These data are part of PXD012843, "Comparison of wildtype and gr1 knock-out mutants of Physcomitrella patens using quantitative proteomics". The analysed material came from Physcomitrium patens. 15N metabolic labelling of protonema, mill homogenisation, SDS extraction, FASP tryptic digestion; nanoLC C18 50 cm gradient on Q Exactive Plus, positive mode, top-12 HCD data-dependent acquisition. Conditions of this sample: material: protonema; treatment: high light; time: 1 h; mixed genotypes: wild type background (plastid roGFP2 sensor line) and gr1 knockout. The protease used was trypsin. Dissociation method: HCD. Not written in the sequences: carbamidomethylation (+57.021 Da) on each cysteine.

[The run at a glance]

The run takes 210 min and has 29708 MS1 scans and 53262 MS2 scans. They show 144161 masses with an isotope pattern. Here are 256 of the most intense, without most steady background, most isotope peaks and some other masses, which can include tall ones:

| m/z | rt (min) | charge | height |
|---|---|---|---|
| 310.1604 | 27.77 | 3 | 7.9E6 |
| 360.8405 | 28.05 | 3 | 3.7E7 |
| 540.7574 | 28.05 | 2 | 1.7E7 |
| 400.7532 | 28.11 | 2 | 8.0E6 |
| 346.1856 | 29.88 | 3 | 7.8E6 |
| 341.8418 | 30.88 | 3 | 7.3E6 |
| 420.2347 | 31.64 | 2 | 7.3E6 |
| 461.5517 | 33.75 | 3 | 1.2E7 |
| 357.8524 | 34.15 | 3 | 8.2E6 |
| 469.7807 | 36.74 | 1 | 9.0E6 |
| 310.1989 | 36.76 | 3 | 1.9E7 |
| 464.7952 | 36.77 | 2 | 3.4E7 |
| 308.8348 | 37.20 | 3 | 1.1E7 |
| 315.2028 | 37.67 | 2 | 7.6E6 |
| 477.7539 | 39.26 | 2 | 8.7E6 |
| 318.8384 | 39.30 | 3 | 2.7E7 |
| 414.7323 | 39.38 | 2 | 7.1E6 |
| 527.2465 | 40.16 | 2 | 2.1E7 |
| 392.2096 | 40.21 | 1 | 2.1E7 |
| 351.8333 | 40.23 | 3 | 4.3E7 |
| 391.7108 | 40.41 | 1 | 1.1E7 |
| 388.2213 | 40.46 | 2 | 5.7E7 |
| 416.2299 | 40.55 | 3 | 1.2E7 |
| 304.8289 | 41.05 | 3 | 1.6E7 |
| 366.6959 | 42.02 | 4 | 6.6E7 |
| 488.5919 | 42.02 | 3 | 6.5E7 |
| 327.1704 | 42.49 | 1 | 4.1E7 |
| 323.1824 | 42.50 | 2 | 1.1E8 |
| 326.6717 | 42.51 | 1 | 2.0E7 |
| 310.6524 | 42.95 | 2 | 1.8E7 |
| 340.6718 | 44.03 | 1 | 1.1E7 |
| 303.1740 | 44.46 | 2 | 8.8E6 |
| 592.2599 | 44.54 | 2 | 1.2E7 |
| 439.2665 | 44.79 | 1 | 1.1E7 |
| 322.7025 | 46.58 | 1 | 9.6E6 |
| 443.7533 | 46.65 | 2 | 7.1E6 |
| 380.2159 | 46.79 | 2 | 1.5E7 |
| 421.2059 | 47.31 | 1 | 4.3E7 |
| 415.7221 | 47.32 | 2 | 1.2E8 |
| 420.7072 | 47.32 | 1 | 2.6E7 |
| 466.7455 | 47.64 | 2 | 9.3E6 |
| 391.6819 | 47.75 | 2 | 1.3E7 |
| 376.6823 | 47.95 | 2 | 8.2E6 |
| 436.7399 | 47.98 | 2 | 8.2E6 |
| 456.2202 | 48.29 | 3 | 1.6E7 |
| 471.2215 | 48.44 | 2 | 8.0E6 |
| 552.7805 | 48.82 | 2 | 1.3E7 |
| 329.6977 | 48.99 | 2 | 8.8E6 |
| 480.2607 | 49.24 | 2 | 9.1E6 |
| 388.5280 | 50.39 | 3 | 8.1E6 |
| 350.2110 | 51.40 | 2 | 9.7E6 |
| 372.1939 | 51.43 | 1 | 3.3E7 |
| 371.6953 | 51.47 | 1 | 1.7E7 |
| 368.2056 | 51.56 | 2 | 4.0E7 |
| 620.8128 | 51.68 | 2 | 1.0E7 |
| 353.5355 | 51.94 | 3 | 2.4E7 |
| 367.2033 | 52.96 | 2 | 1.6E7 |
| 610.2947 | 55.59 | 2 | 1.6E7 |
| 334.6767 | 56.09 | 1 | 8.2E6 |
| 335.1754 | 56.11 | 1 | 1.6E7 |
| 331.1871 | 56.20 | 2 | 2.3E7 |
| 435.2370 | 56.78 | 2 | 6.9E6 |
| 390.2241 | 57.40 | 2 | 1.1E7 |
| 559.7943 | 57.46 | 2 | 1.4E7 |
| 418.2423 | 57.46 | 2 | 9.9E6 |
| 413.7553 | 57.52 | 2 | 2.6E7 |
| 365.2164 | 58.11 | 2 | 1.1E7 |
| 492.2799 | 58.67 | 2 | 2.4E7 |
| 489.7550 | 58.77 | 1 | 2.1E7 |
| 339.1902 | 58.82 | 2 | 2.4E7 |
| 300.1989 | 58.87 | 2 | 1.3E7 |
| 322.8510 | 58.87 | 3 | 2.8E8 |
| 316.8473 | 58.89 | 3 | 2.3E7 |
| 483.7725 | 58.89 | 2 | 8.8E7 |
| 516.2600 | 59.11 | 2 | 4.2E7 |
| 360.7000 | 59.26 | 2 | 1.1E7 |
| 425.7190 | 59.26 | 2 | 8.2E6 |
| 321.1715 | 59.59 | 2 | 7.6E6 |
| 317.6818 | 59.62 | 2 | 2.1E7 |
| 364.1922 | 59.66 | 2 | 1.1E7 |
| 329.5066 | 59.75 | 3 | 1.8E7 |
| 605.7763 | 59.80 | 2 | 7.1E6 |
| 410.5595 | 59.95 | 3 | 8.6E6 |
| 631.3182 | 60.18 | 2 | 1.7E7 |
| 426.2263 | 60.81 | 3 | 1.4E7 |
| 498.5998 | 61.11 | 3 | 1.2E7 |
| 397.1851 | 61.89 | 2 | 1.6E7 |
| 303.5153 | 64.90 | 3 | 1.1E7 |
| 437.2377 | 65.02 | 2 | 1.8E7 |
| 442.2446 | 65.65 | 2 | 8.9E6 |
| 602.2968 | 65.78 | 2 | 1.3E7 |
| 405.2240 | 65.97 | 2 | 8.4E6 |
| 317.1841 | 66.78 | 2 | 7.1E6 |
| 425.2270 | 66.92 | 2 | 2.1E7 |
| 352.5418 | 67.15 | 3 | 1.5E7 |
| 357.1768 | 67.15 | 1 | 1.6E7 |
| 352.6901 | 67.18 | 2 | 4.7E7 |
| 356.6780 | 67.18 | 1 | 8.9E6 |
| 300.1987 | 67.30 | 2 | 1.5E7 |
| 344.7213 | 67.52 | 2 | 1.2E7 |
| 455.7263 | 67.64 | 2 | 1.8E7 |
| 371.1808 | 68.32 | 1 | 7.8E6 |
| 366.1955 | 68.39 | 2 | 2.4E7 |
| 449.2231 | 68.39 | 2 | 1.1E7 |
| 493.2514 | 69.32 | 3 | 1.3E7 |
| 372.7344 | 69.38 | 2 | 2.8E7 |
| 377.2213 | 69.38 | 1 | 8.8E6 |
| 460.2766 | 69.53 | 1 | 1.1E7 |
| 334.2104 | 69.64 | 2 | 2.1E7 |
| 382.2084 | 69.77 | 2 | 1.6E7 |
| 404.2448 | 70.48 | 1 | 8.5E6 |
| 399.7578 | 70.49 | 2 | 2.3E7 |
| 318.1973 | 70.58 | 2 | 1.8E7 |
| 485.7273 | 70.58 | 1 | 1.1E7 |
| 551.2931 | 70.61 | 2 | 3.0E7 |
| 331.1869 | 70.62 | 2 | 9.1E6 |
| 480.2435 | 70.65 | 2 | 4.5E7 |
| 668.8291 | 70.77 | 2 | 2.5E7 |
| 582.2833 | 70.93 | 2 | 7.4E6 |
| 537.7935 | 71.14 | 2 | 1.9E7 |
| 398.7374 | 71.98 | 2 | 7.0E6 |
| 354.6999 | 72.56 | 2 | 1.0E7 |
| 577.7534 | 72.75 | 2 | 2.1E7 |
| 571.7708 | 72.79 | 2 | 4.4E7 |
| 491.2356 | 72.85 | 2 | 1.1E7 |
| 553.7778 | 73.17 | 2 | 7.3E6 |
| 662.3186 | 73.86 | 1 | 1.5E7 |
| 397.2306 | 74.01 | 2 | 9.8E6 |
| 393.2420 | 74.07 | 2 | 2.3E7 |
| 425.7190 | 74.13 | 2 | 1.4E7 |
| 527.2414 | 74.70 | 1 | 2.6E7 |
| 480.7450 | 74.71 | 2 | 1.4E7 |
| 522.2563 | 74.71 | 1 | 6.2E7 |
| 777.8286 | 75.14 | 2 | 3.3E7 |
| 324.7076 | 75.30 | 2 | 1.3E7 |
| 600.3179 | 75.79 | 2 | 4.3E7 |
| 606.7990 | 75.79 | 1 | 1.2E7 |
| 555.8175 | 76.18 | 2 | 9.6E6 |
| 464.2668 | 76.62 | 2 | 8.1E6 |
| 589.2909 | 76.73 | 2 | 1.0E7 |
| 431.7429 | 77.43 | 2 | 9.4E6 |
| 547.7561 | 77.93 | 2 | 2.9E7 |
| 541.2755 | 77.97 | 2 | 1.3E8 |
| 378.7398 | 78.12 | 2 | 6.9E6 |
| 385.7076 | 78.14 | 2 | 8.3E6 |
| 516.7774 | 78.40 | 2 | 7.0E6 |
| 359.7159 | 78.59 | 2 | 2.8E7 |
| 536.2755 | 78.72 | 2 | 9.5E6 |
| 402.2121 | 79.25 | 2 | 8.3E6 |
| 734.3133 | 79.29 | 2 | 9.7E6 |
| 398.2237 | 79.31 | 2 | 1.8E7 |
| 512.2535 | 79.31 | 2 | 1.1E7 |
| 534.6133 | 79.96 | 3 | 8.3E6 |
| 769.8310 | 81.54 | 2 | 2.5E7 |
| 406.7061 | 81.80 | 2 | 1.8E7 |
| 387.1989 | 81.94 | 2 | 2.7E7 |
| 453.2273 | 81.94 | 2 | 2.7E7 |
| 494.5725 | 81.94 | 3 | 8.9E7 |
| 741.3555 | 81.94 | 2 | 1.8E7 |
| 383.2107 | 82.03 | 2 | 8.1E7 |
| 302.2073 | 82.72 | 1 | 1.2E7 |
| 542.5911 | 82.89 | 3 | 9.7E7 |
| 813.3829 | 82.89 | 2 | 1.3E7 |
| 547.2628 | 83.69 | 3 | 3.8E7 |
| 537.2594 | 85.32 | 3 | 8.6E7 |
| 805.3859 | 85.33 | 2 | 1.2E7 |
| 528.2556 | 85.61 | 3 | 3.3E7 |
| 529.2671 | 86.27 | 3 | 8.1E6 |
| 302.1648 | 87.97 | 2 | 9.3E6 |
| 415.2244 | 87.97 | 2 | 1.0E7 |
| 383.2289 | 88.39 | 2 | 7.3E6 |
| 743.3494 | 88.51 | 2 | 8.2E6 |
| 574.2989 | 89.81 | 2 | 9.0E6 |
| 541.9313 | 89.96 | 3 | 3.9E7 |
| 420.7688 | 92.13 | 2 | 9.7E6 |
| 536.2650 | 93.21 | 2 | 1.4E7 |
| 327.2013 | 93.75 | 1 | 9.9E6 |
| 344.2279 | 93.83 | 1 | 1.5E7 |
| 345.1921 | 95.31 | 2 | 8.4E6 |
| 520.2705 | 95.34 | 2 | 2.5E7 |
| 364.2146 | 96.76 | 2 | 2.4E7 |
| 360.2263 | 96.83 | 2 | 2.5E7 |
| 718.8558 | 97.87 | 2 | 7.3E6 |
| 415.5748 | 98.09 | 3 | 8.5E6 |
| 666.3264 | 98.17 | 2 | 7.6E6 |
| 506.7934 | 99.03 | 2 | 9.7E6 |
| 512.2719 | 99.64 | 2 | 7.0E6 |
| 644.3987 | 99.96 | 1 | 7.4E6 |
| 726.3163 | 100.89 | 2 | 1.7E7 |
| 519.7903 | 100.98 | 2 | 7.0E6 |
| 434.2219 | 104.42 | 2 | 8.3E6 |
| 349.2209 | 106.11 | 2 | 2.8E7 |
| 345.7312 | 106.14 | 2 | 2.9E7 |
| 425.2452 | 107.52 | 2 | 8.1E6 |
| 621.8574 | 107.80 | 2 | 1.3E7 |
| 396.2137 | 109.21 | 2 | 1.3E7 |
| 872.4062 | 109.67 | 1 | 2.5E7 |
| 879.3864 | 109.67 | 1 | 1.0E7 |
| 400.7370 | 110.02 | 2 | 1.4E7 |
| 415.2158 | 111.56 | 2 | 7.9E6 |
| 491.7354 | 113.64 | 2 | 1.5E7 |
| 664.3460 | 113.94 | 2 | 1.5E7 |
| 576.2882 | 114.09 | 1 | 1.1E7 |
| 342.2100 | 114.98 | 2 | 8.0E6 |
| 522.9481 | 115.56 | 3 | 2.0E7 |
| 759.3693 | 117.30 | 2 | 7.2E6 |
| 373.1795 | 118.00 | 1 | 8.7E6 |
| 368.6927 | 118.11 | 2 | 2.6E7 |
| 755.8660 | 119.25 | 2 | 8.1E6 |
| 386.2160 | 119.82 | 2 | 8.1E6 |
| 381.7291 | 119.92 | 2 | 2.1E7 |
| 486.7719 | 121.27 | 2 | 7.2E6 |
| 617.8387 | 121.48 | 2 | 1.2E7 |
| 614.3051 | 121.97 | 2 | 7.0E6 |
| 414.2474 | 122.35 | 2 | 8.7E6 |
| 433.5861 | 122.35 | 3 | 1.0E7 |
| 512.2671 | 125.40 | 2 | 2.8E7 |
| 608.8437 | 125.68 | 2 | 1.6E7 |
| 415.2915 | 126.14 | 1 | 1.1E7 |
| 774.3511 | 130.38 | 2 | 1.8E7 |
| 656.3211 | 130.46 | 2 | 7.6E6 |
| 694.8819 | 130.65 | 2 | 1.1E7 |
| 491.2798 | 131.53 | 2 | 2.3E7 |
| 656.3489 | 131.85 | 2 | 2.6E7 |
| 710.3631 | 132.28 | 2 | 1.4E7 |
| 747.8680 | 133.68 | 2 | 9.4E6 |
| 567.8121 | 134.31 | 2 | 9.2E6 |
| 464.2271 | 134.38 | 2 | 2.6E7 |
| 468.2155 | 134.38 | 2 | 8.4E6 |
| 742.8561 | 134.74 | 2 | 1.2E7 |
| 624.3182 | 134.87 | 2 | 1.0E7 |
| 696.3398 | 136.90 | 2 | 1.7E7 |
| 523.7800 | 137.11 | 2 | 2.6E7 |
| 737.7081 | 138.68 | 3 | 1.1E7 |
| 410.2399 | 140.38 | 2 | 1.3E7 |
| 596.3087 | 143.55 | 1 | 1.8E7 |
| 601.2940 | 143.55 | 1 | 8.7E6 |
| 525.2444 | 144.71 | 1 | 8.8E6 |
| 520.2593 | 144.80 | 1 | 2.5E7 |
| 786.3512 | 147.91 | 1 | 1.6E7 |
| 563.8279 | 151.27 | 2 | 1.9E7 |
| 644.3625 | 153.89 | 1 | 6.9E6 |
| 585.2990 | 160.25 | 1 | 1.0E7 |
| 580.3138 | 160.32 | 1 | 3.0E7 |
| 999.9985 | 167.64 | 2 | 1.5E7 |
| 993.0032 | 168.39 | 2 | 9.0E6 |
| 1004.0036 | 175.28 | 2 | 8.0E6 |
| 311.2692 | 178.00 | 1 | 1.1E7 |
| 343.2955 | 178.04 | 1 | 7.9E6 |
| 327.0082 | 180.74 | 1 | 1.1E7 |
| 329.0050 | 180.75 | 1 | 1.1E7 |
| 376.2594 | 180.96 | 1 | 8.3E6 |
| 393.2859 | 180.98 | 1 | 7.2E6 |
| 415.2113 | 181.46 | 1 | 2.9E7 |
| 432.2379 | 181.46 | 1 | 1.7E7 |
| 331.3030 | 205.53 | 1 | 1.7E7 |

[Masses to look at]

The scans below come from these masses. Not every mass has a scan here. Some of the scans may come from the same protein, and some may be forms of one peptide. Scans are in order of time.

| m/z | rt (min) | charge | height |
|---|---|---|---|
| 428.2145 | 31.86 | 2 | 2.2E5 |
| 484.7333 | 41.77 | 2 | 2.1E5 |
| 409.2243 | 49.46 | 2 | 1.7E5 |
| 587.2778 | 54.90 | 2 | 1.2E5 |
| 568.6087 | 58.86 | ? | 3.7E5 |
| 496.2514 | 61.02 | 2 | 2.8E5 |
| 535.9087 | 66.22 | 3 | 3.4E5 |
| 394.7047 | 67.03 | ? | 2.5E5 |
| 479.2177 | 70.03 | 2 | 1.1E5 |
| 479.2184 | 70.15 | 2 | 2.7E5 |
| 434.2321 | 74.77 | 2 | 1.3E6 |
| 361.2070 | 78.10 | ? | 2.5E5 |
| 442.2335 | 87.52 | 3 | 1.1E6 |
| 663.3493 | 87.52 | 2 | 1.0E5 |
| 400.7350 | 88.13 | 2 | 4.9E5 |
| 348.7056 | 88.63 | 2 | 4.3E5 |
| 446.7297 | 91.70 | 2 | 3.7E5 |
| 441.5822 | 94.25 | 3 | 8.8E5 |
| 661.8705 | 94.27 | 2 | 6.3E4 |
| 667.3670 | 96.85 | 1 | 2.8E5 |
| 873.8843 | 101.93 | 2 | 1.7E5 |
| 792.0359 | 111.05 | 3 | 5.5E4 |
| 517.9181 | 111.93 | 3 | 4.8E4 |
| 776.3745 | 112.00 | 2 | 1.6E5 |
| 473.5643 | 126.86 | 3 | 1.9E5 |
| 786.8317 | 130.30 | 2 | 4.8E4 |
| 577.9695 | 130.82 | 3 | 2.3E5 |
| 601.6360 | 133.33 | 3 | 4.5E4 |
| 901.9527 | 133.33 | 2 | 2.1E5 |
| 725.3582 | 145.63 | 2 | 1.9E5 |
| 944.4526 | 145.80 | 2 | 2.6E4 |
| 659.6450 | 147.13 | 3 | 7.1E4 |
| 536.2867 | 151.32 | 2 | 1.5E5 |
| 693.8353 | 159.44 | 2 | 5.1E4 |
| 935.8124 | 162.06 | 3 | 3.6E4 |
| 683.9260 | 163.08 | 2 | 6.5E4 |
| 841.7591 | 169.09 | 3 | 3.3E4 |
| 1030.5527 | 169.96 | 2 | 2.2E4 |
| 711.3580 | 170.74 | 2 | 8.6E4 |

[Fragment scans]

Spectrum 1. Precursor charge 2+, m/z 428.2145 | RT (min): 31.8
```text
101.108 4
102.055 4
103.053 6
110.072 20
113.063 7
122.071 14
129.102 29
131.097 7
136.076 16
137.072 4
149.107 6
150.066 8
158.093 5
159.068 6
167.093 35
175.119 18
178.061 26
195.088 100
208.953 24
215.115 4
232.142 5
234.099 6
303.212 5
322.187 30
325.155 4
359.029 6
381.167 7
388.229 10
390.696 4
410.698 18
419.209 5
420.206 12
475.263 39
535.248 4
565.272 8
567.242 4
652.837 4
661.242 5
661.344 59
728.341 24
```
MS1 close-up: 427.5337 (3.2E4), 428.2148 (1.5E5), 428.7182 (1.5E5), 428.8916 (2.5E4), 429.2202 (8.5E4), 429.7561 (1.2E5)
Assignment: GHWSGVGR
Confidence: secure
Alternative assignments: none found
Protein: Ammonium transporter (LOC112274235, A9U3R5)
Interpreted peaks: 175.119: y(1) +R; 232.142: y(2) +G; 388.229: y(4) +GV; 475.263: y(5) +S; 661.344: y(6) +W; 195.088: b(2) +GH; 381.167: b(3) +W; 158.093: y(1)-NH3; 215.115: y(2)-NH3; 390.696: y(7)-H2O++; 167.093: a(2); 419.209: prec-H2O++; 110.072: H immonium

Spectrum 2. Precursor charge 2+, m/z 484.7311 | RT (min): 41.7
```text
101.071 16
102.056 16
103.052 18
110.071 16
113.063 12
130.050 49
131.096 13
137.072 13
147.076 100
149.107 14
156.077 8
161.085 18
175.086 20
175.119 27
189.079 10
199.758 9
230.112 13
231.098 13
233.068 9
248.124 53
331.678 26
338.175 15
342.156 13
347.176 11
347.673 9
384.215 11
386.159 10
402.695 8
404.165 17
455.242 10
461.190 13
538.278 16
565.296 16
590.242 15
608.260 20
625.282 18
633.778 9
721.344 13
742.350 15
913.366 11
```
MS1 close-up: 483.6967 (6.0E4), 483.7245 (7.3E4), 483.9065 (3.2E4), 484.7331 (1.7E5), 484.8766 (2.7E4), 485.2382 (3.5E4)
Assignment: EHHGFITQ
Confidence: probable
Alternative assignments: none found
Protein: 4-alpha-glucanotransferase (LOC112273235, A0A2K1IVN2)
Interpreted peaks: 147.076: y(1) +Q; 248.124: y(2) +T; 565.296: y(5) +GFI; 404.165: b(3) +EHH; 461.190: b(4) +G; 231.098: b(4)++; 608.260: b(5) +F; 721.344: b(6) +I; 130.050: y(1)-NH3; 230.112: y(2)-H2O; 386.159: b(3)-H2O; 590.242: b(5)-H2O; 402.695: b(7)-H2O++; 102.056: a(1); 342.156: HGF internal; 455.242: HGFI internal; 101.071: Q immonium; 110.071: H immonium

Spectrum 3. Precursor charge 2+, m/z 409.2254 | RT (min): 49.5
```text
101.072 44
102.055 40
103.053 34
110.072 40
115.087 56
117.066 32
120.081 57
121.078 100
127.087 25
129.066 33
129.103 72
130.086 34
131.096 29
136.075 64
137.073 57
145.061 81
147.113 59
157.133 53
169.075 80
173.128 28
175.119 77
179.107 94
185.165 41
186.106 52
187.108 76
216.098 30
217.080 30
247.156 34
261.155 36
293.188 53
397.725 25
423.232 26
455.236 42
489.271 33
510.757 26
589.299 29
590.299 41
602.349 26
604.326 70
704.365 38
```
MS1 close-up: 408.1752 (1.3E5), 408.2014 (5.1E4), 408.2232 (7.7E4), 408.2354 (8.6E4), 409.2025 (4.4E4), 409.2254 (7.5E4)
Assignment: SGAIDLNK
Confidence: secure
Alternative assignments: none found
Protein: cysteine--tRNA ligase (LOC112286467, A0A2K1K2D9)
Interpreted peaks: 147.113: y(1) +K; 261.155: y(2) +N; 489.271: y(4) +DL; 602.349: y(5) +I; 145.061: b(2) +SG; 216.098: b(3) +A; 129.103: y(1)-H2O; 130.086: y(1)-NH3; 117.066: a(2)

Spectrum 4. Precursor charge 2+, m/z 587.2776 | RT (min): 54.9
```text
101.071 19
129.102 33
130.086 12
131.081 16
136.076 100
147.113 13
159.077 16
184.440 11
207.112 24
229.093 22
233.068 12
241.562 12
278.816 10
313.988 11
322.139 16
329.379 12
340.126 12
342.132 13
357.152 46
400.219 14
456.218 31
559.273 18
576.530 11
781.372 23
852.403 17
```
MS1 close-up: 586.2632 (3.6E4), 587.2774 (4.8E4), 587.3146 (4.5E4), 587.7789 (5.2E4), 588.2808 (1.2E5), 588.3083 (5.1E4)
Assignment: SAYASSM(ox)EALK
Confidence: probable
Alternative assignments: none found
Protein: ATP citrate synthase (LOC112286010, A9RYG5)
Interpreted peaks: 147.113: y(1) +K; 781.372: y(7); 852.403: y(8) +A; 159.077: b(2) +SA; 322.139: b(3) +Y; 129.102: y(1)-H2O; 130.086: y(1)-NH3; 131.081: a(2); 136.076: Y immonium

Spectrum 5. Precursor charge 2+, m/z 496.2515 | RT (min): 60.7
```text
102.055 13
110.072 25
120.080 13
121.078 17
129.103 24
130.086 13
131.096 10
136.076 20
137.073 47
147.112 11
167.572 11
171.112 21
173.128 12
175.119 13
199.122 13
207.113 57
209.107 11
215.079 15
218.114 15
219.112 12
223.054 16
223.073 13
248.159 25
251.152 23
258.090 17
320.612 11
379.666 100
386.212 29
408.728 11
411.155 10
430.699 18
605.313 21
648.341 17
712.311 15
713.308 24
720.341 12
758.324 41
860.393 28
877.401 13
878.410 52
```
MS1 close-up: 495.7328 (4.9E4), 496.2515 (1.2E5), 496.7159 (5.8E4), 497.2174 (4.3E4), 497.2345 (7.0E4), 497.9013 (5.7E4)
Assignment: IGTDIEDTK
Confidence: secure
Alternative assignments: none found
Protein: Farnesyl diphosphate synthase (LOC112276317, A9SPQ1)
Interpreted peaks: 147.112: y(1) +K; 248.159: y(2) +T; 605.313: y(5) +IED; 720.341: y(6) +D; 878.410: y(8) +GT; 171.112: b(2) +IG; 129.103: y(1)-H2O; 130.086: y(1)-NH3; 860.393: y(8)-H2O; 430.699: y(8)-H2O++; 102.055: E immonium

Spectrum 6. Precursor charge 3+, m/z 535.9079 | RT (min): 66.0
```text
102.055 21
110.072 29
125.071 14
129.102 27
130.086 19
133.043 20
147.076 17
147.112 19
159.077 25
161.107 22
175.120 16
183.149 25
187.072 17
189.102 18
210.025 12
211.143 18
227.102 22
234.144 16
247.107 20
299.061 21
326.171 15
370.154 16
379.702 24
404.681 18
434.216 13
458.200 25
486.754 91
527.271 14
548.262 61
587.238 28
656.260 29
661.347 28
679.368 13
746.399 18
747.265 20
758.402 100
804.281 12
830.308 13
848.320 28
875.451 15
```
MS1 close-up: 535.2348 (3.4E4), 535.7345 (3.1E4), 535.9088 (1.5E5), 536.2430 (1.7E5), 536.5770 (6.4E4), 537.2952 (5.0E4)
Assignment: ARDDECTPINVCR
Confidence: secure
Alternative assignments: none found
Protein: Peptidase C1A papain C-terminal domain-containing protein (LOC112282901, A0A2K1KJT1)
Interpreted peaks: 175.120: y(1) +R; 434.216: y(3) +VC; 548.262: y(4) +N; 661.347: y(5) +I; 758.402: y(6) +P; 379.702: y(6)++; 458.200: b(4); 587.238: b(5) +E; 747.265: b(6) +C; 848.320: b(7) +T; 830.308: b(7)-H2O; 102.055: E immonium; 133.043: C(cam) immonium

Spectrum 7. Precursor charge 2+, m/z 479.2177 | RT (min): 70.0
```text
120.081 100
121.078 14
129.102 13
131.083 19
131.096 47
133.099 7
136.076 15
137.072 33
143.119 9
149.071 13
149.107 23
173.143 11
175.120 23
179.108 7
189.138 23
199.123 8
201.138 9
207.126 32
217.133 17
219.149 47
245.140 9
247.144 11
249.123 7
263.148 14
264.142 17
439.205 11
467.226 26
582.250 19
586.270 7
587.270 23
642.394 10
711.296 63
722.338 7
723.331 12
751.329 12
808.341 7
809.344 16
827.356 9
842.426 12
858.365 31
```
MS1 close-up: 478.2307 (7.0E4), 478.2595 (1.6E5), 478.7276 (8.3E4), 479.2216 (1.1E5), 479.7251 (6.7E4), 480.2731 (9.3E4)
Assignment: VFEDYER
Confidence: secure
Alternative assignments: none found
Protein: Farnesyl diphosphate synthase (LOC112276317, A9SPQ1)
Interpreted peaks: 175.120: y(1) +R; 467.226: y(3) +YE; 582.250: y(4) +D; 711.296: y(5) +E; 858.365: y(6) +F; 247.144: b(2) +VF; 219.149: a(2); 120.081: F immonium; 136.076: Y immonium

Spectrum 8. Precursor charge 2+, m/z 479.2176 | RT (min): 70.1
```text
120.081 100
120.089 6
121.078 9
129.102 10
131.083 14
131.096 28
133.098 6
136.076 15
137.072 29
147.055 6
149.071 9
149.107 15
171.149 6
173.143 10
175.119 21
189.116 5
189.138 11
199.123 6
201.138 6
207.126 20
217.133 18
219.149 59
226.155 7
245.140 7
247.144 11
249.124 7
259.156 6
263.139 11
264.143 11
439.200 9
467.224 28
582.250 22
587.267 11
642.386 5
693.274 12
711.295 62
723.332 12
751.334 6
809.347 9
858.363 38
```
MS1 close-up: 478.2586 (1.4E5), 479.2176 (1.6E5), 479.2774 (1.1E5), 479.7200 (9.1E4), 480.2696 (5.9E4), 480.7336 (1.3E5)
The same precursor as scan 7 and at about the same time. Shared peaks include that scan's b(2), y(1), y(3), y(4), y(5) and y(6).
Assignment: VFEDYER
Confidence: secure
Alternative assignments: none found
Protein: Farnesyl diphosphate synthase (LOC112276317, A9SPQ1)
Interpreted peaks: 175.119: y(1) +R; 467.224: y(3) +YE; 582.250: y(4) +D; 711.295: y(5) +E; 858.363: y(6) +F; 247.144: b(2) +VF; 219.149: a(2); 120.081: F immonium; 136.076: Y immonium

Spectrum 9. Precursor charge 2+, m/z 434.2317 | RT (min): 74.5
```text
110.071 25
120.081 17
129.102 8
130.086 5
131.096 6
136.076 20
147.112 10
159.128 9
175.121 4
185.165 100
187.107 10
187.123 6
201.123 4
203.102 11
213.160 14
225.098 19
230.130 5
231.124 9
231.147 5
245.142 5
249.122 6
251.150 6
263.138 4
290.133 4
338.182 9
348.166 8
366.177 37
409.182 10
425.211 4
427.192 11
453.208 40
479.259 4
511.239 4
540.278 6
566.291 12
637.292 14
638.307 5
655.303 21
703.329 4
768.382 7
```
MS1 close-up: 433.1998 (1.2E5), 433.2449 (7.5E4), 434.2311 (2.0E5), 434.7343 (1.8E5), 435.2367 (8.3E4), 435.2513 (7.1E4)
Assignment: VIDLHSPS
Confidence: secure
Alternative assignments: none found
Protein: Small ribosomal subunit protein uS10 domain-containing protein (LOC112292201, A0A2K1JDZ4)
Interpreted peaks: 203.102: y(2) +PS; 290.133: y(3) +S; 427.192: y(4) +H; 540.278: y(5) +L; 655.303: y(6) +D; 768.382: y(7) +I; 213.160: b(2) +VI; 409.182: y(4)-H2O; 637.292: y(6)-H2O; 185.165: a(2); 225.098: HS internal; 251.150: LH internal; 338.182: LHS internal; 366.177: DLH internal; 453.208: DLHS internal; 479.259: IDLH internal; 110.071: H immonium

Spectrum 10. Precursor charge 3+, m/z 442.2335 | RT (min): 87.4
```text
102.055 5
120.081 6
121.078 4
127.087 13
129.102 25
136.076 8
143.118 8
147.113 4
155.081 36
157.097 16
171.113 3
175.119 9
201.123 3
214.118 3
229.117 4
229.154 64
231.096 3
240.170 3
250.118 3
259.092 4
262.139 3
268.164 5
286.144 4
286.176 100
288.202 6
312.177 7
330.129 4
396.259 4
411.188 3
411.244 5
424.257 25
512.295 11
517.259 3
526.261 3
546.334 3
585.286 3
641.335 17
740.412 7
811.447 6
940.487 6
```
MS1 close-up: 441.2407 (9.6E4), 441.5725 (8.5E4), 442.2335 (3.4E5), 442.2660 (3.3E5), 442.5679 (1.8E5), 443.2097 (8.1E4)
Assignment: VGVEEAVETVHR
Confidence: secure
Alternative assignments: none found
Protein: a variant or close relative of Small ribosomal subunit protein uS10 domain-containing protein (LOC112292201, A0A2K1JDZ4)
Interpreted peaks: 175.119: y(1) +R; 312.177: y(2) +H; 411.244: y(3) +V; 512.295: y(4) +T; 641.335: y(5) +E; 740.412: y(6) +V; 811.447: y(7) +A; 940.487: y(8) +E; 157.097: b(2) +VG; 585.286: b(6); 526.261: y(9)-H2O++; 129.102: a(2); 330.129: EEA internal; 102.055: E immonium

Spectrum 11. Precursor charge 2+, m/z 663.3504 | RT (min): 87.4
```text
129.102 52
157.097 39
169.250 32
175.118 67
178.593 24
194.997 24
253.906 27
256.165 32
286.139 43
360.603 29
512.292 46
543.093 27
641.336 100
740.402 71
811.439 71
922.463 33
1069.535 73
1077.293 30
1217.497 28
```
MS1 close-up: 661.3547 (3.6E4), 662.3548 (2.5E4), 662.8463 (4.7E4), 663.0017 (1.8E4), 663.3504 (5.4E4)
Assignment: VGVEEAVETVHR isolated at M+1
Confidence: secure
Alternative assignments: none found
Protein: a variant or close relative of Small ribosomal subunit protein uS10 domain-containing protein (LOC112292201, A0A2K1JDZ4)
Interpreted peaks: 175.118: y(1) +R; 512.292: y(4) +TVH; 641.336: y(5) +E; 740.402: y(6) +V; 811.439: y(7) +A; 157.097: b(2) +VG; 256.165: b(3) +V; 922.463: y(8)-H2O; 129.102: a(2); 286.139: GVE internal

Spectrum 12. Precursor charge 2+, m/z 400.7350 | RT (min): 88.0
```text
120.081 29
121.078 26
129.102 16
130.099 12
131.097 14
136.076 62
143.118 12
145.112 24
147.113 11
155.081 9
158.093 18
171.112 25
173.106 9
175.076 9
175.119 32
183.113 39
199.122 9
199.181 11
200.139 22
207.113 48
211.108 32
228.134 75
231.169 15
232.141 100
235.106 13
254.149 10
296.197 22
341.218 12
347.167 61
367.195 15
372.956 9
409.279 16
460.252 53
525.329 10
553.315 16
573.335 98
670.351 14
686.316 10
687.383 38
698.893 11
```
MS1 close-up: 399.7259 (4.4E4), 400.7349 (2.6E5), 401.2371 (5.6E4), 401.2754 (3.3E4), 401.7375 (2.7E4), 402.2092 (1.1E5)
Assignment: LNLIDGR
Confidence: secure
Alternative assignments: none found
Protein: Ammonium transporter (LOC112274235, A9U3R5)
Interpreted peaks: 175.119: y(1) +R; 232.141: y(2) +G; 347.167: y(3) +D; 460.252: y(4) +I; 573.335: y(5) +L; 687.383: y(6) +N; 228.134: b(2) +LN; 341.218: b(3) +L; 158.093: y(1)-NH3; 670.351: y(6)-NH3; 211.108: b(2)-NH3; 200.139: a(2)

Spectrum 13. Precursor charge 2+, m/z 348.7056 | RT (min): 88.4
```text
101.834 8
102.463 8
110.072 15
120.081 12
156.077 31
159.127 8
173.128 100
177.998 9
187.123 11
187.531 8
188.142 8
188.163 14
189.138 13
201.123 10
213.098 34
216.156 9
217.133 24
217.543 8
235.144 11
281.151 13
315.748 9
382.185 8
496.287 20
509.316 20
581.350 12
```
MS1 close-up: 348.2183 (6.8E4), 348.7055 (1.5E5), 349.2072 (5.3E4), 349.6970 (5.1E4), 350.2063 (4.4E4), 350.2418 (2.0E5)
Assignment: SIGLIGH
Confidence: probable
Alternative assignments: none found
Protein: ATP citrate synthase (LOC112286010, A9RYG5)
Interpreted peaks: 156.077: y(1) +H; 213.098: y(2) +G; 496.287: y(5) +GLI; 201.123: b(2) +SI; 173.128: a(2); 110.072: H immonium

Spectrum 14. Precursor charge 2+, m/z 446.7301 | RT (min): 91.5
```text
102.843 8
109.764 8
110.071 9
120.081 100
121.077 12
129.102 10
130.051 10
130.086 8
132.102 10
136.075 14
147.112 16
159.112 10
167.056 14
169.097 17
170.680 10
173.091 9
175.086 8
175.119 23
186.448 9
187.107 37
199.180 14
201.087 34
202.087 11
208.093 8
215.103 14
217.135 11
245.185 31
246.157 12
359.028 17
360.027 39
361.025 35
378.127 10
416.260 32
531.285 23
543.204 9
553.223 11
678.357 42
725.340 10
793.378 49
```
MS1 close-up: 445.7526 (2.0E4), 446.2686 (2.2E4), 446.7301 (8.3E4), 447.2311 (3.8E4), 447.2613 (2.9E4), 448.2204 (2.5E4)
Assignment: VDFDAVAR
Confidence: secure
Alternative assignments: none found
Protein: 4-alpha-glucanotransferase (LOC112273235, A0A2K1IVN2)
Interpreted peaks: 175.119: y(1) +R; 246.157: y(2) +A; 416.260: y(4) +AV; 531.285: y(5) +D; 678.357: y(6) +F; 793.378: y(7) +D; 215.103: b(2) +VD; 187.107: a(2); 378.127: DFD internal; 120.081: F immonium

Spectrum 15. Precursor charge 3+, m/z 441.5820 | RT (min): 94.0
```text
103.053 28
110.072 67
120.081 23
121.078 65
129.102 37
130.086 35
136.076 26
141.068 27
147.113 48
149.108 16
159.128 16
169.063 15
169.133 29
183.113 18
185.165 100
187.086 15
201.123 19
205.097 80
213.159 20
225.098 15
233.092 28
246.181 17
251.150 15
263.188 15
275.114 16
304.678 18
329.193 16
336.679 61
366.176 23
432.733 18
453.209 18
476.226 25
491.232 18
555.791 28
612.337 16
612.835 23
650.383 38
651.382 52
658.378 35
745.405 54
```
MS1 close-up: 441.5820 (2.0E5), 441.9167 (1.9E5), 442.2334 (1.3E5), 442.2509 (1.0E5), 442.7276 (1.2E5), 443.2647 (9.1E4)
Compared with scan 9, the neutral mass is about 455.28 Da heavier. The peaks in common include scan 9's b(2). Moved by the same mass: that scan's y(2) to 658.378 (y(6) here), y(3) to 745.405 (y(7) here).
Assignment: VIDLHSPSEVVK
Confidence: secure
Alternative assignments: none found
Protein: Small ribosomal subunit protein uS10 domain-containing protein (LOC112292201, A0A2K1JDZ4)
Interpreted peaks: 147.113: y(1) +K; 246.181: y(2) +V; 658.378: y(6); 745.405: y(7) +S; 555.791: y(10)++ +DLH; 612.337: y(11)++ +I; 213.159: b(2) +VI; 129.102: y(1)-H2O; 130.086: y(1)-NH3; 432.733: y(8)-H2O++; 185.165: a(2); 366.176: DLH internal; 453.209: DLHS internal; 110.072: H immonium; 612.835: y(11)++ isotope

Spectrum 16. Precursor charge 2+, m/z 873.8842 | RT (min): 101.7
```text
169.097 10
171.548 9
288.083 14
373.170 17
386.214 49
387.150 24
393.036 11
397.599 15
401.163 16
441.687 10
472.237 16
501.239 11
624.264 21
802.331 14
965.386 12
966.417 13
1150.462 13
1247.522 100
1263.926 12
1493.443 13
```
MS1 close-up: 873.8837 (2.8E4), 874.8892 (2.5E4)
Assignment: VGDDLPANYADDDPNR
Confidence: probable
Alternative assignments: none found
Protein: 4-alpha-glucanotransferase (LOC112273235, A0A2K1IVN2)
Interpreted peaks: 386.214: y(3) +PNR; 501.239: y(4) +D; 802.331: y(7) +ADD; 965.386: y(8) +Y; 1150.462: y(10) +AN; 1247.522: y(11) +P; 624.264: y(11)++; 387.150: b(4); 169.097: PA internal; 288.083: GDD internal; 401.163: GDDL internal

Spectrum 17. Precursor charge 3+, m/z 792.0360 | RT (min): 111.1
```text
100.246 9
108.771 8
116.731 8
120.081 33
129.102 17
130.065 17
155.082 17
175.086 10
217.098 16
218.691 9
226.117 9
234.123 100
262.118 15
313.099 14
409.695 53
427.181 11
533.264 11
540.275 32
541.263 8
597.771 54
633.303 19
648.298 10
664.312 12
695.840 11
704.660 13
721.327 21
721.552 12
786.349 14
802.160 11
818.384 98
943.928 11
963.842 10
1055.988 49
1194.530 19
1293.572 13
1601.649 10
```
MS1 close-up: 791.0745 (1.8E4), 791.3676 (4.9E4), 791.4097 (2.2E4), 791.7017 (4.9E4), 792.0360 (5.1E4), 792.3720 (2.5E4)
Assignment: NFPGAGEKPPTDEDVPGMSGGAGGK isolated at M+2
Confidence: probable
Alternative assignments: none found
Protein: Eukaryotic translation initiation factor 3 subunit G (LOC112286239, A9SGZ9)
Interpreted peaks: 533.264: y(7); 664.312: y(8) +M; 721.327: y(9) +G; 818.384: y(10) +P; 409.695: y(10)++; 786.349: y(17)++; 1055.988: y(23)++; 262.118: b(2) +NF; 129.102: y(1)-H2O; 1194.530: b(12)-NH3; 597.771: b(12)-NH3++; 234.123: a(2); 155.082: PG internal; 226.117: PGA internal; 540.275: PGAGEK internal; 120.081: F immonium

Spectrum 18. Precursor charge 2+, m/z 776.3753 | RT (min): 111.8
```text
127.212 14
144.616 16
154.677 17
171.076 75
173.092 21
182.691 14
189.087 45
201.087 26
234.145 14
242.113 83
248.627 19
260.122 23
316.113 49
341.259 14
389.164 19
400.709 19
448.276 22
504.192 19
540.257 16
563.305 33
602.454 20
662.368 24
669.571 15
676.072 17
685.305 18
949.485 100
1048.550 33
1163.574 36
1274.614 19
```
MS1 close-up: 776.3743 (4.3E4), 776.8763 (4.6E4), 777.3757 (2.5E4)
Assignment: STAEDVTADVDLTSK
Confidence: secure
Alternative assignments: none found
Protein: Uncharacterized protein (LOC112279263, A0A7I4DEZ7)
Interpreted peaks: 234.145: y(2) +SK; 448.276: y(4) +LT; 563.305: y(5) +D; 662.368: y(6) +V; 949.485: y(9) +TAD; 1048.550: y(10) +V; 1163.574: y(11) +D; 189.087: b(2) +ST; 260.122: b(3) +A; 389.164: b(4) +E; 504.192: b(5) +D; 1274.614: y(12)-H2O; 171.076: b(2)-H2O; 242.113: b(3)-H2O; 173.092: TA internal; 201.087: AE internal; 316.113: AED internal

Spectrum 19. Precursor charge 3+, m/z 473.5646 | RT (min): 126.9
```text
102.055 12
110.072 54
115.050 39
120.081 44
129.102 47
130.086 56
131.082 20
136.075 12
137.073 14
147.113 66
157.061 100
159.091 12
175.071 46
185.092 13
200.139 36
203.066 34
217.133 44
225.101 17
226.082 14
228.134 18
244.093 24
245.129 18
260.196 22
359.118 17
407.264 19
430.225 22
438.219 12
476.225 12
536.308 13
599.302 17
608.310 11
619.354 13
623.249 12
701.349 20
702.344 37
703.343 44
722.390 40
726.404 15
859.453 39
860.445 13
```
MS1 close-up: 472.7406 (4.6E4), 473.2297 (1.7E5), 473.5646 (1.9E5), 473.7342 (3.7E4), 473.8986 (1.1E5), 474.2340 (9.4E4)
Assignment: SDENIHWEFIK isolated at M+1
Confidence: secure
Alternative assignments: none found
Protein: 4-alpha-glucanotransferase (LOC112273235, A0A2K1IVN2)
Interpreted peaks: 147.113: y(1) +K; 260.196: y(2) +I; 407.264: y(3) +F; 536.308: y(4) +E; 722.390: y(5) +W; 859.453: y(6) +H; 430.225: y(6)++; 608.310: y(9)++ +ENI; 203.066: b(2) +SD; 129.102: y(1)-H2O; 130.086: y(1)-NH3; 599.302: y(9)-H2O++; 175.071: a(2); 200.139: NI-CO internal; 226.082: EN-H2O internal; 228.134: NI internal; 244.093: EN internal; 359.118: DEN internal; 102.055: E immonium; 110.072: H immonium; 120.081: F immonium; 159.091: W immonium

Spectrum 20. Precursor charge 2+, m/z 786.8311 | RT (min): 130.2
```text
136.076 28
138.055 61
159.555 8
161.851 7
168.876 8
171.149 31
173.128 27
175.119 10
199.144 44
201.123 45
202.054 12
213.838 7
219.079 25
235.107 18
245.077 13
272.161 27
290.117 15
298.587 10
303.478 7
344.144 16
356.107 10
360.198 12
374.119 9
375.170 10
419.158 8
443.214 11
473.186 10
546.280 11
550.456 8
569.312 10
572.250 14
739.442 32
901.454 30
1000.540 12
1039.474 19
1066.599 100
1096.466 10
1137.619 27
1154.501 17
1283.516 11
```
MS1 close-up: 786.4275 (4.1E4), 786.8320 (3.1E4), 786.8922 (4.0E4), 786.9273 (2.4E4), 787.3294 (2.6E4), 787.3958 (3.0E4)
Assignment: AM(ox)AEDGYSWWANR
Confidence: secure
Alternative assignments: none found
Protein: 4-alpha-glucanotransferase (LOC112273235, A0A2K1IVN2)
Interpreted peaks: 175.119: y(1) +R; 360.198: y(3) +AN; 546.280: y(4) +W; 1039.474: y(8); 1154.501: y(9) +D; 219.079: b(2) +AM(ox); 290.117: b(3) +A; 419.158: b(4) +E; 136.076: Y immonium

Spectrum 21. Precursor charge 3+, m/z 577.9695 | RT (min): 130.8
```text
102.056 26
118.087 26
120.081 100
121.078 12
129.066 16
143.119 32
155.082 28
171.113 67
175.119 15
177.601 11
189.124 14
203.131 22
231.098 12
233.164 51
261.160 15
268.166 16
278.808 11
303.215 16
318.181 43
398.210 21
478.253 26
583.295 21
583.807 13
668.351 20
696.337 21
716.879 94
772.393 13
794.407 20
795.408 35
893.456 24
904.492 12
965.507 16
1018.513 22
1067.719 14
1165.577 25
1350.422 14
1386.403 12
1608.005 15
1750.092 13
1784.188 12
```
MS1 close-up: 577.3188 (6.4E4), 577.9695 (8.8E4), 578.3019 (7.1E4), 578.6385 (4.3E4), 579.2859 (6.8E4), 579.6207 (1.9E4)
Assignment: IGEPGIFNELETEKR
Confidence: secure
Alternative assignments: none found
Protein: 4-alpha-glucanotransferase (LOC112273235, A0A2K1IVN2)
Interpreted peaks: 175.119: y(1) +R; 303.215: y(2) +K; 1018.513: y(8); 1165.577: y(9) +F; 583.295: y(9)++; 668.351: y(11)++ +GI; 716.879: y(12)++ +P; 478.253: y(12)+++; 171.113: b(2) +IG; 772.393: y(13)-H2O++; 143.119: a(2); 155.082: PG internal; 231.098: ET internal; 233.164: IF-CO internal; 261.160: IF internal; 268.166: PGI internal; 318.181: GIF internal; 102.056: E immonium; 120.081: F immonium

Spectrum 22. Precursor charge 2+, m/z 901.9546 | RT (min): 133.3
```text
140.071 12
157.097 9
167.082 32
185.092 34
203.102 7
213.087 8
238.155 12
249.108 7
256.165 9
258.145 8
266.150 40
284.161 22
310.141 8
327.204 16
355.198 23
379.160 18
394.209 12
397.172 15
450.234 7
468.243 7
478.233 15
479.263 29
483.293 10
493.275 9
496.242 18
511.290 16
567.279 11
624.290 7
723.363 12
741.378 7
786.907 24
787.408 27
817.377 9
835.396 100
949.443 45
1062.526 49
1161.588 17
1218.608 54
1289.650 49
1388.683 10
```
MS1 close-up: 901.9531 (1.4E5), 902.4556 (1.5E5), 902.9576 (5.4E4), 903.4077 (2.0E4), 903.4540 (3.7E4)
Assignment: ETPSVAGVINPGSDGFQK
Confidence: probable
Alternative assignments: none found
Protein: ATP citrate synthase (LOC112286010, A9RYG5)
Interpreted peaks: 479.263: y(4); 835.396: y(8); 949.443: y(9) +N; 1062.526: y(10) +I; 1161.588: y(11) +V; 1218.608: y(12) +G; 1289.650: y(13) +A; 786.907: y(16)++ +PSV; 741.378: b(8); 258.145: y(2)-NH3; 817.377: y(8)-H2O; 213.087: b(2)-H2O; 310.141: b(3)-H2O; 397.172: b(4)-H2O; 496.242: b(5)-H2O; 567.279: b(6)-H2O; 723.363: b(8)-H2O; 203.102: a(2); 157.097: GV internal; 167.082: PS-H2O internal; 185.092: PS internal; 266.150: PSV-H2O internal; 284.161: PSV internal; 327.204: VIN internal; 355.198: PSVA internal; 511.290: PSVAGV internal; 787.408: y(16)++ isotope

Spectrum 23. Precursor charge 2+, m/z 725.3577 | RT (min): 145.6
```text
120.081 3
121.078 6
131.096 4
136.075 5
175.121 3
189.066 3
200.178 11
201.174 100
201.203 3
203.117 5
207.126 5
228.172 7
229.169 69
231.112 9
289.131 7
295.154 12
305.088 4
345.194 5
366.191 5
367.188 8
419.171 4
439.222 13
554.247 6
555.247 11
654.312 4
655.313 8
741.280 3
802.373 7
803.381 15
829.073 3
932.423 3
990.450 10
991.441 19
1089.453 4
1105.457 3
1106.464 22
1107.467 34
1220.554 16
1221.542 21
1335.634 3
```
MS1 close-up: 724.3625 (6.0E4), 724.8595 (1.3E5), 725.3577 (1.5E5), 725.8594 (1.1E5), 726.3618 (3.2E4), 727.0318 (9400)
Assignment: no confident match

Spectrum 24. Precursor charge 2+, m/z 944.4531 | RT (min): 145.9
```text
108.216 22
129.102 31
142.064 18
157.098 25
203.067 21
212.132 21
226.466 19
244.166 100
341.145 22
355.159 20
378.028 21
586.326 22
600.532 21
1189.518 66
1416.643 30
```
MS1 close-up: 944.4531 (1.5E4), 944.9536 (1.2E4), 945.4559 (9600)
Assignment: GVDSLNIEENCAWGVPK
Confidence: probable
Alternative assignments: none found
Protein: Peptidase C1A papain C-terminal domain-containing protein (LOC112282901, A0A2K1KJT1)
Interpreted peaks: 244.166: y(2) +PK; 586.326: y(5) +WGV; 1189.518: y(10); 1416.643: y(12) +NI; 157.098: b(2) +GV; 341.145: b(4)-H2O; 129.102: a(2)

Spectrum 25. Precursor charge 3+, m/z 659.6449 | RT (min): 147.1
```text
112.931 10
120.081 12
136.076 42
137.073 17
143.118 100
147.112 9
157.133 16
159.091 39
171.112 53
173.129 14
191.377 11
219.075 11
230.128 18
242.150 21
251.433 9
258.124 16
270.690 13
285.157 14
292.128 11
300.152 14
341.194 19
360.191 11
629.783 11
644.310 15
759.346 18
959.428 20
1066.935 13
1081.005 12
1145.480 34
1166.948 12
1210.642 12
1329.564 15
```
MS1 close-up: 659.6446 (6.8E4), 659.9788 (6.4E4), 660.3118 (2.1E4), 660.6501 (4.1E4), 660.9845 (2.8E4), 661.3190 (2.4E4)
Assignment: GLAGYWAIDAAEDTAMHGK
Confidence: secure
Alternative assignments: none found
Protein: 4-alpha-glucanotransferase (LOC112273235, A0A2K1IVN2)
Interpreted peaks: 147.112: y(1) +K; 341.194: y(3) +HG; 644.310: y(6) +TAM; 759.346: y(7) +D; 959.428: y(9) +AE; 1145.480: y(11) +DA; 629.783: y(12)++ +I; 171.112: b(2) +GL; 242.150: b(3) +A; 143.118: a(2); 230.128: WA-CO internal; 258.124: WA internal; 292.128: AGY internal; 136.076: Y immonium; 159.091: W immonium

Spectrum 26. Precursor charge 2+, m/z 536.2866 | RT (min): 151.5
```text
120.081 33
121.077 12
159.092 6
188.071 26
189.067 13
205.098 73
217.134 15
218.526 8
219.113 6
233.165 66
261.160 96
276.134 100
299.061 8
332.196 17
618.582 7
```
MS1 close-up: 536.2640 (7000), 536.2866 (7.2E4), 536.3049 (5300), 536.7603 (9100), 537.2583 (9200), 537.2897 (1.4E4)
Assignment: GFAFAFGLGGK
Confidence: outside chance
Alternative assignments: none found
Protein: Ammonium transporter (LOC112274235, A9U3R5), if the peptide is right
Interpreted peaks: 261.160: y(3) +GGK; 205.098: b(2) +GF; 276.134: b(3) +A; 219.113: FA internal; 120.081: F immonium

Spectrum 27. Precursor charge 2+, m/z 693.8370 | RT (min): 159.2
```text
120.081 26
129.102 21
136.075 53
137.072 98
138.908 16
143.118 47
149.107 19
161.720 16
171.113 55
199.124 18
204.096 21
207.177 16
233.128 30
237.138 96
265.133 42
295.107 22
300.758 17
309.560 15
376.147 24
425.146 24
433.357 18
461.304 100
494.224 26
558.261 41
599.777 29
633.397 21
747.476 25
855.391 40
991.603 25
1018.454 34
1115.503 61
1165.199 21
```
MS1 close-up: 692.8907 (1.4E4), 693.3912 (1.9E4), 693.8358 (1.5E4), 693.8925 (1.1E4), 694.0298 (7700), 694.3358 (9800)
Assignment: GLTPYDFVESMK
Confidence: probable
Alternative assignments: none found
Protein: ATP citrate synthase (LOC112286010, A9RYG5)
Interpreted peaks: 494.224: y(4); 855.391: y(7) +DFV; 1018.454: y(8) +Y; 1115.503: y(9) +P; 558.261: y(9)++; 171.113: b(2) +GL; 129.102: y(1)-H2O; 599.777: y(10)-H2O++; 143.118: a(2); 376.147: PYD internal; 120.081: F immonium; 136.075: Y immonium

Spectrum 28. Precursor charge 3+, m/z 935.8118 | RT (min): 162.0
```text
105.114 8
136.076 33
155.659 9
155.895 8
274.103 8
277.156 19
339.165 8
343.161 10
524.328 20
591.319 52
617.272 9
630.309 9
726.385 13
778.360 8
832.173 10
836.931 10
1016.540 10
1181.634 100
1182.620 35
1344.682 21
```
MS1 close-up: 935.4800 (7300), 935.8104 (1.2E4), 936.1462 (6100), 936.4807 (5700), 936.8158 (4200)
Assignment: VTDGLYEGIAIGGDVYPGSTLSDHVLR isolated at M+1
Confidence: uncertain
Alternative assignments: none found
Protein: ATP citrate synthase (LOC112286010, A9RYG5), if the peptide is right
Interpreted peaks: 524.328: y(4); 726.385: y(6) +SD; 1181.634: y(11); 591.319: y(11)++; 1344.682: y(12) +Y; 836.931: y(16)++; 778.360: b(7); 274.103: TDG internal; 277.156: LY internal; 343.161: IGGD internal; 136.076: Y immonium

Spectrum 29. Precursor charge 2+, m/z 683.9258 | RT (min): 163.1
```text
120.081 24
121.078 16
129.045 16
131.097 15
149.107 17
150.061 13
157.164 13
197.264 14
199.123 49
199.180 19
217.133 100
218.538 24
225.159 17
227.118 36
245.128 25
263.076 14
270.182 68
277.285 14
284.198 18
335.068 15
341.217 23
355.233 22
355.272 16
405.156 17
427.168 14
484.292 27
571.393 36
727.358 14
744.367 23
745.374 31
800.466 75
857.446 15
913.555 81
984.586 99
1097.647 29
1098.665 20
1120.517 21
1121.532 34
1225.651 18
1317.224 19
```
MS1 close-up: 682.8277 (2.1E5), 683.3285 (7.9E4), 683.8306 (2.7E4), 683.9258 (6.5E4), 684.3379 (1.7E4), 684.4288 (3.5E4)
Assignment: VGLIAINDGIILR
Confidence: probable
Alternative assignments: none found
Protein: Farnesyl diphosphate synthase (LOC112276317, A9SPQ1)
Interpreted peaks: 571.393: y(5); 800.466: y(7) +ND; 913.555: y(8) +I; 984.586: y(9) +A; 270.182: b(3) +VGL; 284.198: GLI internal; 355.233: GLIA internal

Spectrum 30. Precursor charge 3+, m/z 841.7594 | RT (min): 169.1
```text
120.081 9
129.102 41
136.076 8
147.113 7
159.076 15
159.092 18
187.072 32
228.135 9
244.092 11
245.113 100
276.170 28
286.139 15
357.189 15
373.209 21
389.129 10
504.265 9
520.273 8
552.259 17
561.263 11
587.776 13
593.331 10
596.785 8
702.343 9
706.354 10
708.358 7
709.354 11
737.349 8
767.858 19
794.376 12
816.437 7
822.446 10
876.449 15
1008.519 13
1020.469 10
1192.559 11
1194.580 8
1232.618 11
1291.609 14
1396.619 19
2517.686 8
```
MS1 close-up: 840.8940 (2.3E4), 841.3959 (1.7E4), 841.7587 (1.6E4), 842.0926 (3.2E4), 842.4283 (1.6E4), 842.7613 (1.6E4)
Assignment: NIIHGSDGPETAVNEIGLWFKPE
Confidence: secure
Alternative assignments: none found
Protein: Nucleoside diphosphate kinase (LOC112278538, A0A2K1IAV3)
Interpreted peaks: 245.113: y(2) +PE; 373.209: y(3) +K; 520.273: y(4) +F; 706.354: y(5) +W; 876.449: y(7) +GL; 1232.618: y(10) +NEI; 228.135: b(2) +NI; 737.349: b(7); 794.376: b(8) +G; 1020.469: b(10) +PE; 561.263: b(11)++ +T; 1192.559: b(12) +A; 596.785: b(12)++; 1291.609: b(13) +V; 767.858: b(15)++ +NE; 552.259: b(11)-H2O++; 587.776: b(12)-H2O++; 244.092: NE internal; 276.170: FK internal; 357.189: GLW internal; 120.081: F immonium; 159.092: W immonium

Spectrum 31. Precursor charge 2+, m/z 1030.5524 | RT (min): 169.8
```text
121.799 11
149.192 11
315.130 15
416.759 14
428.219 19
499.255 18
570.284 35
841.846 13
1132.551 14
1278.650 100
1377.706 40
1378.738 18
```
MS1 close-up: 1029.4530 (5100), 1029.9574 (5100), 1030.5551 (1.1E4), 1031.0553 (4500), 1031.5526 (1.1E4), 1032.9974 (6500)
Assignment: ALADAGAIVPTSFEGLEATVK
Confidence: uncertain
Alternative assignments: none found
Protein: ATP citrate synthase (LOC112286010, A9RYG5), if the peptide is right
Interpreted peaks: 1278.650: y(12); 1377.706: y(13) +V; 499.255: b(6); 570.284: b(7) +A; 315.130: ADAG internal

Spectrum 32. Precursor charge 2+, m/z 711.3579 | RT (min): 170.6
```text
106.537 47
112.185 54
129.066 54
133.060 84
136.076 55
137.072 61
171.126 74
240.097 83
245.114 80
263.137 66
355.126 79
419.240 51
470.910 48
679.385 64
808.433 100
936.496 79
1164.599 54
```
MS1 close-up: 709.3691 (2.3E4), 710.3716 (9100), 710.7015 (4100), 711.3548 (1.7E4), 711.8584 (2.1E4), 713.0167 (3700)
Assignment: EQDLQELFRPF
Confidence: secure
Alternative assignments: none found
Protein: Eukaryotic translation initiation factor 3 subunit G (LOC112286239, A9SGZ9)
Interpreted peaks: 263.137: y(2) +PF; 419.240: y(3) +R; 679.385: y(5) +LF; 808.433: y(6) +E; 936.496: y(7) +Q; 1164.599: y(9) +DL; 240.097: b(2)-H2O; 355.126: b(3)-H2O

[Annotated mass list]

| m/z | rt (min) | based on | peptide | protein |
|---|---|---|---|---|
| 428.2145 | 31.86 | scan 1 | GHWSGVGR | Ammonium transporter (A9U3R5) |
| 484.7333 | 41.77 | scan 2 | EHHGFITQ | 4-alpha-glucanotransferase (A0A2K1IVN2) |
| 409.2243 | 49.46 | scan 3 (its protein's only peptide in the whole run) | SGAIDLNK | cysteine--tRNA ligase (A0A2K1K2D9) (rests on one peptide) |
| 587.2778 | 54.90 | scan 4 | SAYASSM(ox)EALK | ATP citrate synthase (A9RYG5) |
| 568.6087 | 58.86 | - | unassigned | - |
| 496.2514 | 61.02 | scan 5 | IGTDIEDTK | Farnesyl diphosphate synthase (A9SPQ1) |
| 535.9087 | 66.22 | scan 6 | ARDDECTPINVCR | Peptidase C1A papain C-terminal domain-containing protein (A0A2K1KJT1) |
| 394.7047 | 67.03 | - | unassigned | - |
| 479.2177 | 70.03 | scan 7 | VFEDYER | Farnesyl diphosphate synthase (A9SPQ1) |
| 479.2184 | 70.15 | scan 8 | VFEDYER | Farnesyl diphosphate synthase (A9SPQ1) |
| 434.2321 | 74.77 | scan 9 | VIDLHSPS | Small ribosomal subunit protein uS10 domain-containing protein (A0A2K1JDZ4) |
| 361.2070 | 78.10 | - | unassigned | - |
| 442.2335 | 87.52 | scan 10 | VGVEEAVETVHR | a variant or close relative of Small ribosomal subunit protein uS10 domain-containing protein (A0A2K1JDZ4) |
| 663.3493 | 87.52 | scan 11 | VGVEEAVETVHR isolated at M+1 | a variant or close relative of Small ribosomal subunit protein uS10 domain-containing protein (A0A2K1JDZ4) |
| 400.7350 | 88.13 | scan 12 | LNLIDGR | Ammonium transporter (A9U3R5) |
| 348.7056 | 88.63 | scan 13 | SIGLIGH | ATP citrate synthase (A9RYG5) |
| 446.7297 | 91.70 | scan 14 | VDFDAVAR | 4-alpha-glucanotransferase (A0A2K1IVN2) |
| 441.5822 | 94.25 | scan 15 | VIDLHSPSEVVK | Small ribosomal subunit protein uS10 domain-containing protein (A0A2K1JDZ4) |
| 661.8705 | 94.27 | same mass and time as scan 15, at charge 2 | VIDLHSPSEVVK | Small ribosomal subunit protein uS10 domain-containing protein (A0A2K1JDZ4) |
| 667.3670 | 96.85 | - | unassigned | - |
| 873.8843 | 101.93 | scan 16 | VGDDLPANYADDDPNR | 4-alpha-glucanotransferase (A0A2K1IVN2) |
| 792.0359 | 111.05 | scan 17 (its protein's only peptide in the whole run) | NFPGAGEKPPTDEDVPGMSGGAGGK isolated at M+2 | Eukaryotic translation initiation factor 3 subunit G (A9SGZ9) (rests on one peptide) |
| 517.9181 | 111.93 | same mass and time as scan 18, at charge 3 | STAEDVTADVDLTSK | Uncharacterized protein (A0A7I4DEZ7) |
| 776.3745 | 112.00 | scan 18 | STAEDVTADVDLTSK | Uncharacterized protein (A0A7I4DEZ7) |
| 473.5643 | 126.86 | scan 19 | SDENIHWEFIK isolated at M+1 | 4-alpha-glucanotransferase (A0A2K1IVN2) |
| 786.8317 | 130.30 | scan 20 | AM(ox)AEDGYSWWANR | 4-alpha-glucanotransferase (A0A2K1IVN2) |
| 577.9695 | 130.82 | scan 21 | IGEPGIFNELETEKR | 4-alpha-glucanotransferase (A0A2K1IVN2) |
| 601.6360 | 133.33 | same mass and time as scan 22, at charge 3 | ETPSVAGVINPGSDGFQK | ATP citrate synthase (A9RYG5) |
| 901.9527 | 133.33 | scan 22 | ETPSVAGVINPGSDGFQK | ATP citrate synthase (A9RYG5) |
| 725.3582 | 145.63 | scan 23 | unassigned | - |
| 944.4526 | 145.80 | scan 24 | GVDSLNIEENCAWGVPK | Peptidase C1A papain C-terminal domain-containing protein (A0A2K1KJT1) |
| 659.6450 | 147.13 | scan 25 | GLAGYWAIDAAEDTAMHGK | 4-alpha-glucanotransferase (A0A2K1IVN2) |
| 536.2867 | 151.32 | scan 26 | GFAFAFGLGGK (only a guess) | Ammonium transporter (A9U3R5), if the peptide is right |
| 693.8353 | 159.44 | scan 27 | GLTPYDFVESMK | ATP citrate synthase (A9RYG5) |
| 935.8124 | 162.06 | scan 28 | VTDGLYEGIAIGGDVYPGSTLSDHVLR isolated at M+1 (uncertain) | ATP citrate synthase (A9RYG5), if the peptide is right |
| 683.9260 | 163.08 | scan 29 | VGLIAINDGIILR | Farnesyl diphosphate synthase (A9SPQ1) |
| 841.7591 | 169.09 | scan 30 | NIIHGSDGPETAVNEIGLWFKPE | Nucleoside diphosphate kinase (A0A2K1IAV3) |
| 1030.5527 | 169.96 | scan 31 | ALADAGAIVPTSFEGLEATVK (uncertain) | ATP citrate synthase (A9RYG5), if the peptide is right |
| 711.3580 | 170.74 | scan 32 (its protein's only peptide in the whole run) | EQDLQELFRPF | Eukaryotic translation initiation factor 3 subunit G (A9SGZ9) (rests on one peptide) |

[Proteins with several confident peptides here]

- Scans 1 and 12: 2 peptides of Ammonium transporter (LOC112274235, A9U3R5). These scans cover residues 35-41 and 287-294 of its 505 residues. Scan 26 may belong here too.
- Scans 2, 14, 16, 19, 20, 21 and 25: 7 peptides of 4-alpha-glucanotransferase (LOC112273235, A0A2K1IVN2). These scans cover residues 93-108, 209-216, 292-299, 383-395, 413-431, 536-546 and 586-600 of its 666 residues.
- Scans 4, 13, 22 and 27: 4 peptides of ATP citrate synthase (LOC112286010, A9RYG5). These scans cover residues 36-53, 90-100, 466-477 and 579-585 of its 610 residues. Scans 28 and 31 may belong here too.
- Scans 5, 7, 8 and 29: 3 peptides of Farnesyl diphosphate synthase (LOC112276317, A9SPQ1). These scans cover residues 131-143, 265-273 and 320-326 of its 360 residues.
- Scans 6 and 24: 2 peptides of Peptidase C1A papain C-terminal domain-containing protein (LOC112282901, A0A2K1KJT1). These scans cover residues 198-210 and 319-335 of its 338 residues.
- Scans 9, 10, 11 and 15: 3 peptides of Small ribosomal subunit protein uS10 domain-containing protein (LOC112292201, A0A2K1JDZ4) or of its close relatives.
- Scans 17 and 32: 2 peptides of Eukaryotic translation initiation factor 3 subunit G (LOC112286239, A9SGZ9). These scans cover residues 154-178 and 218-228 of its 288 residues.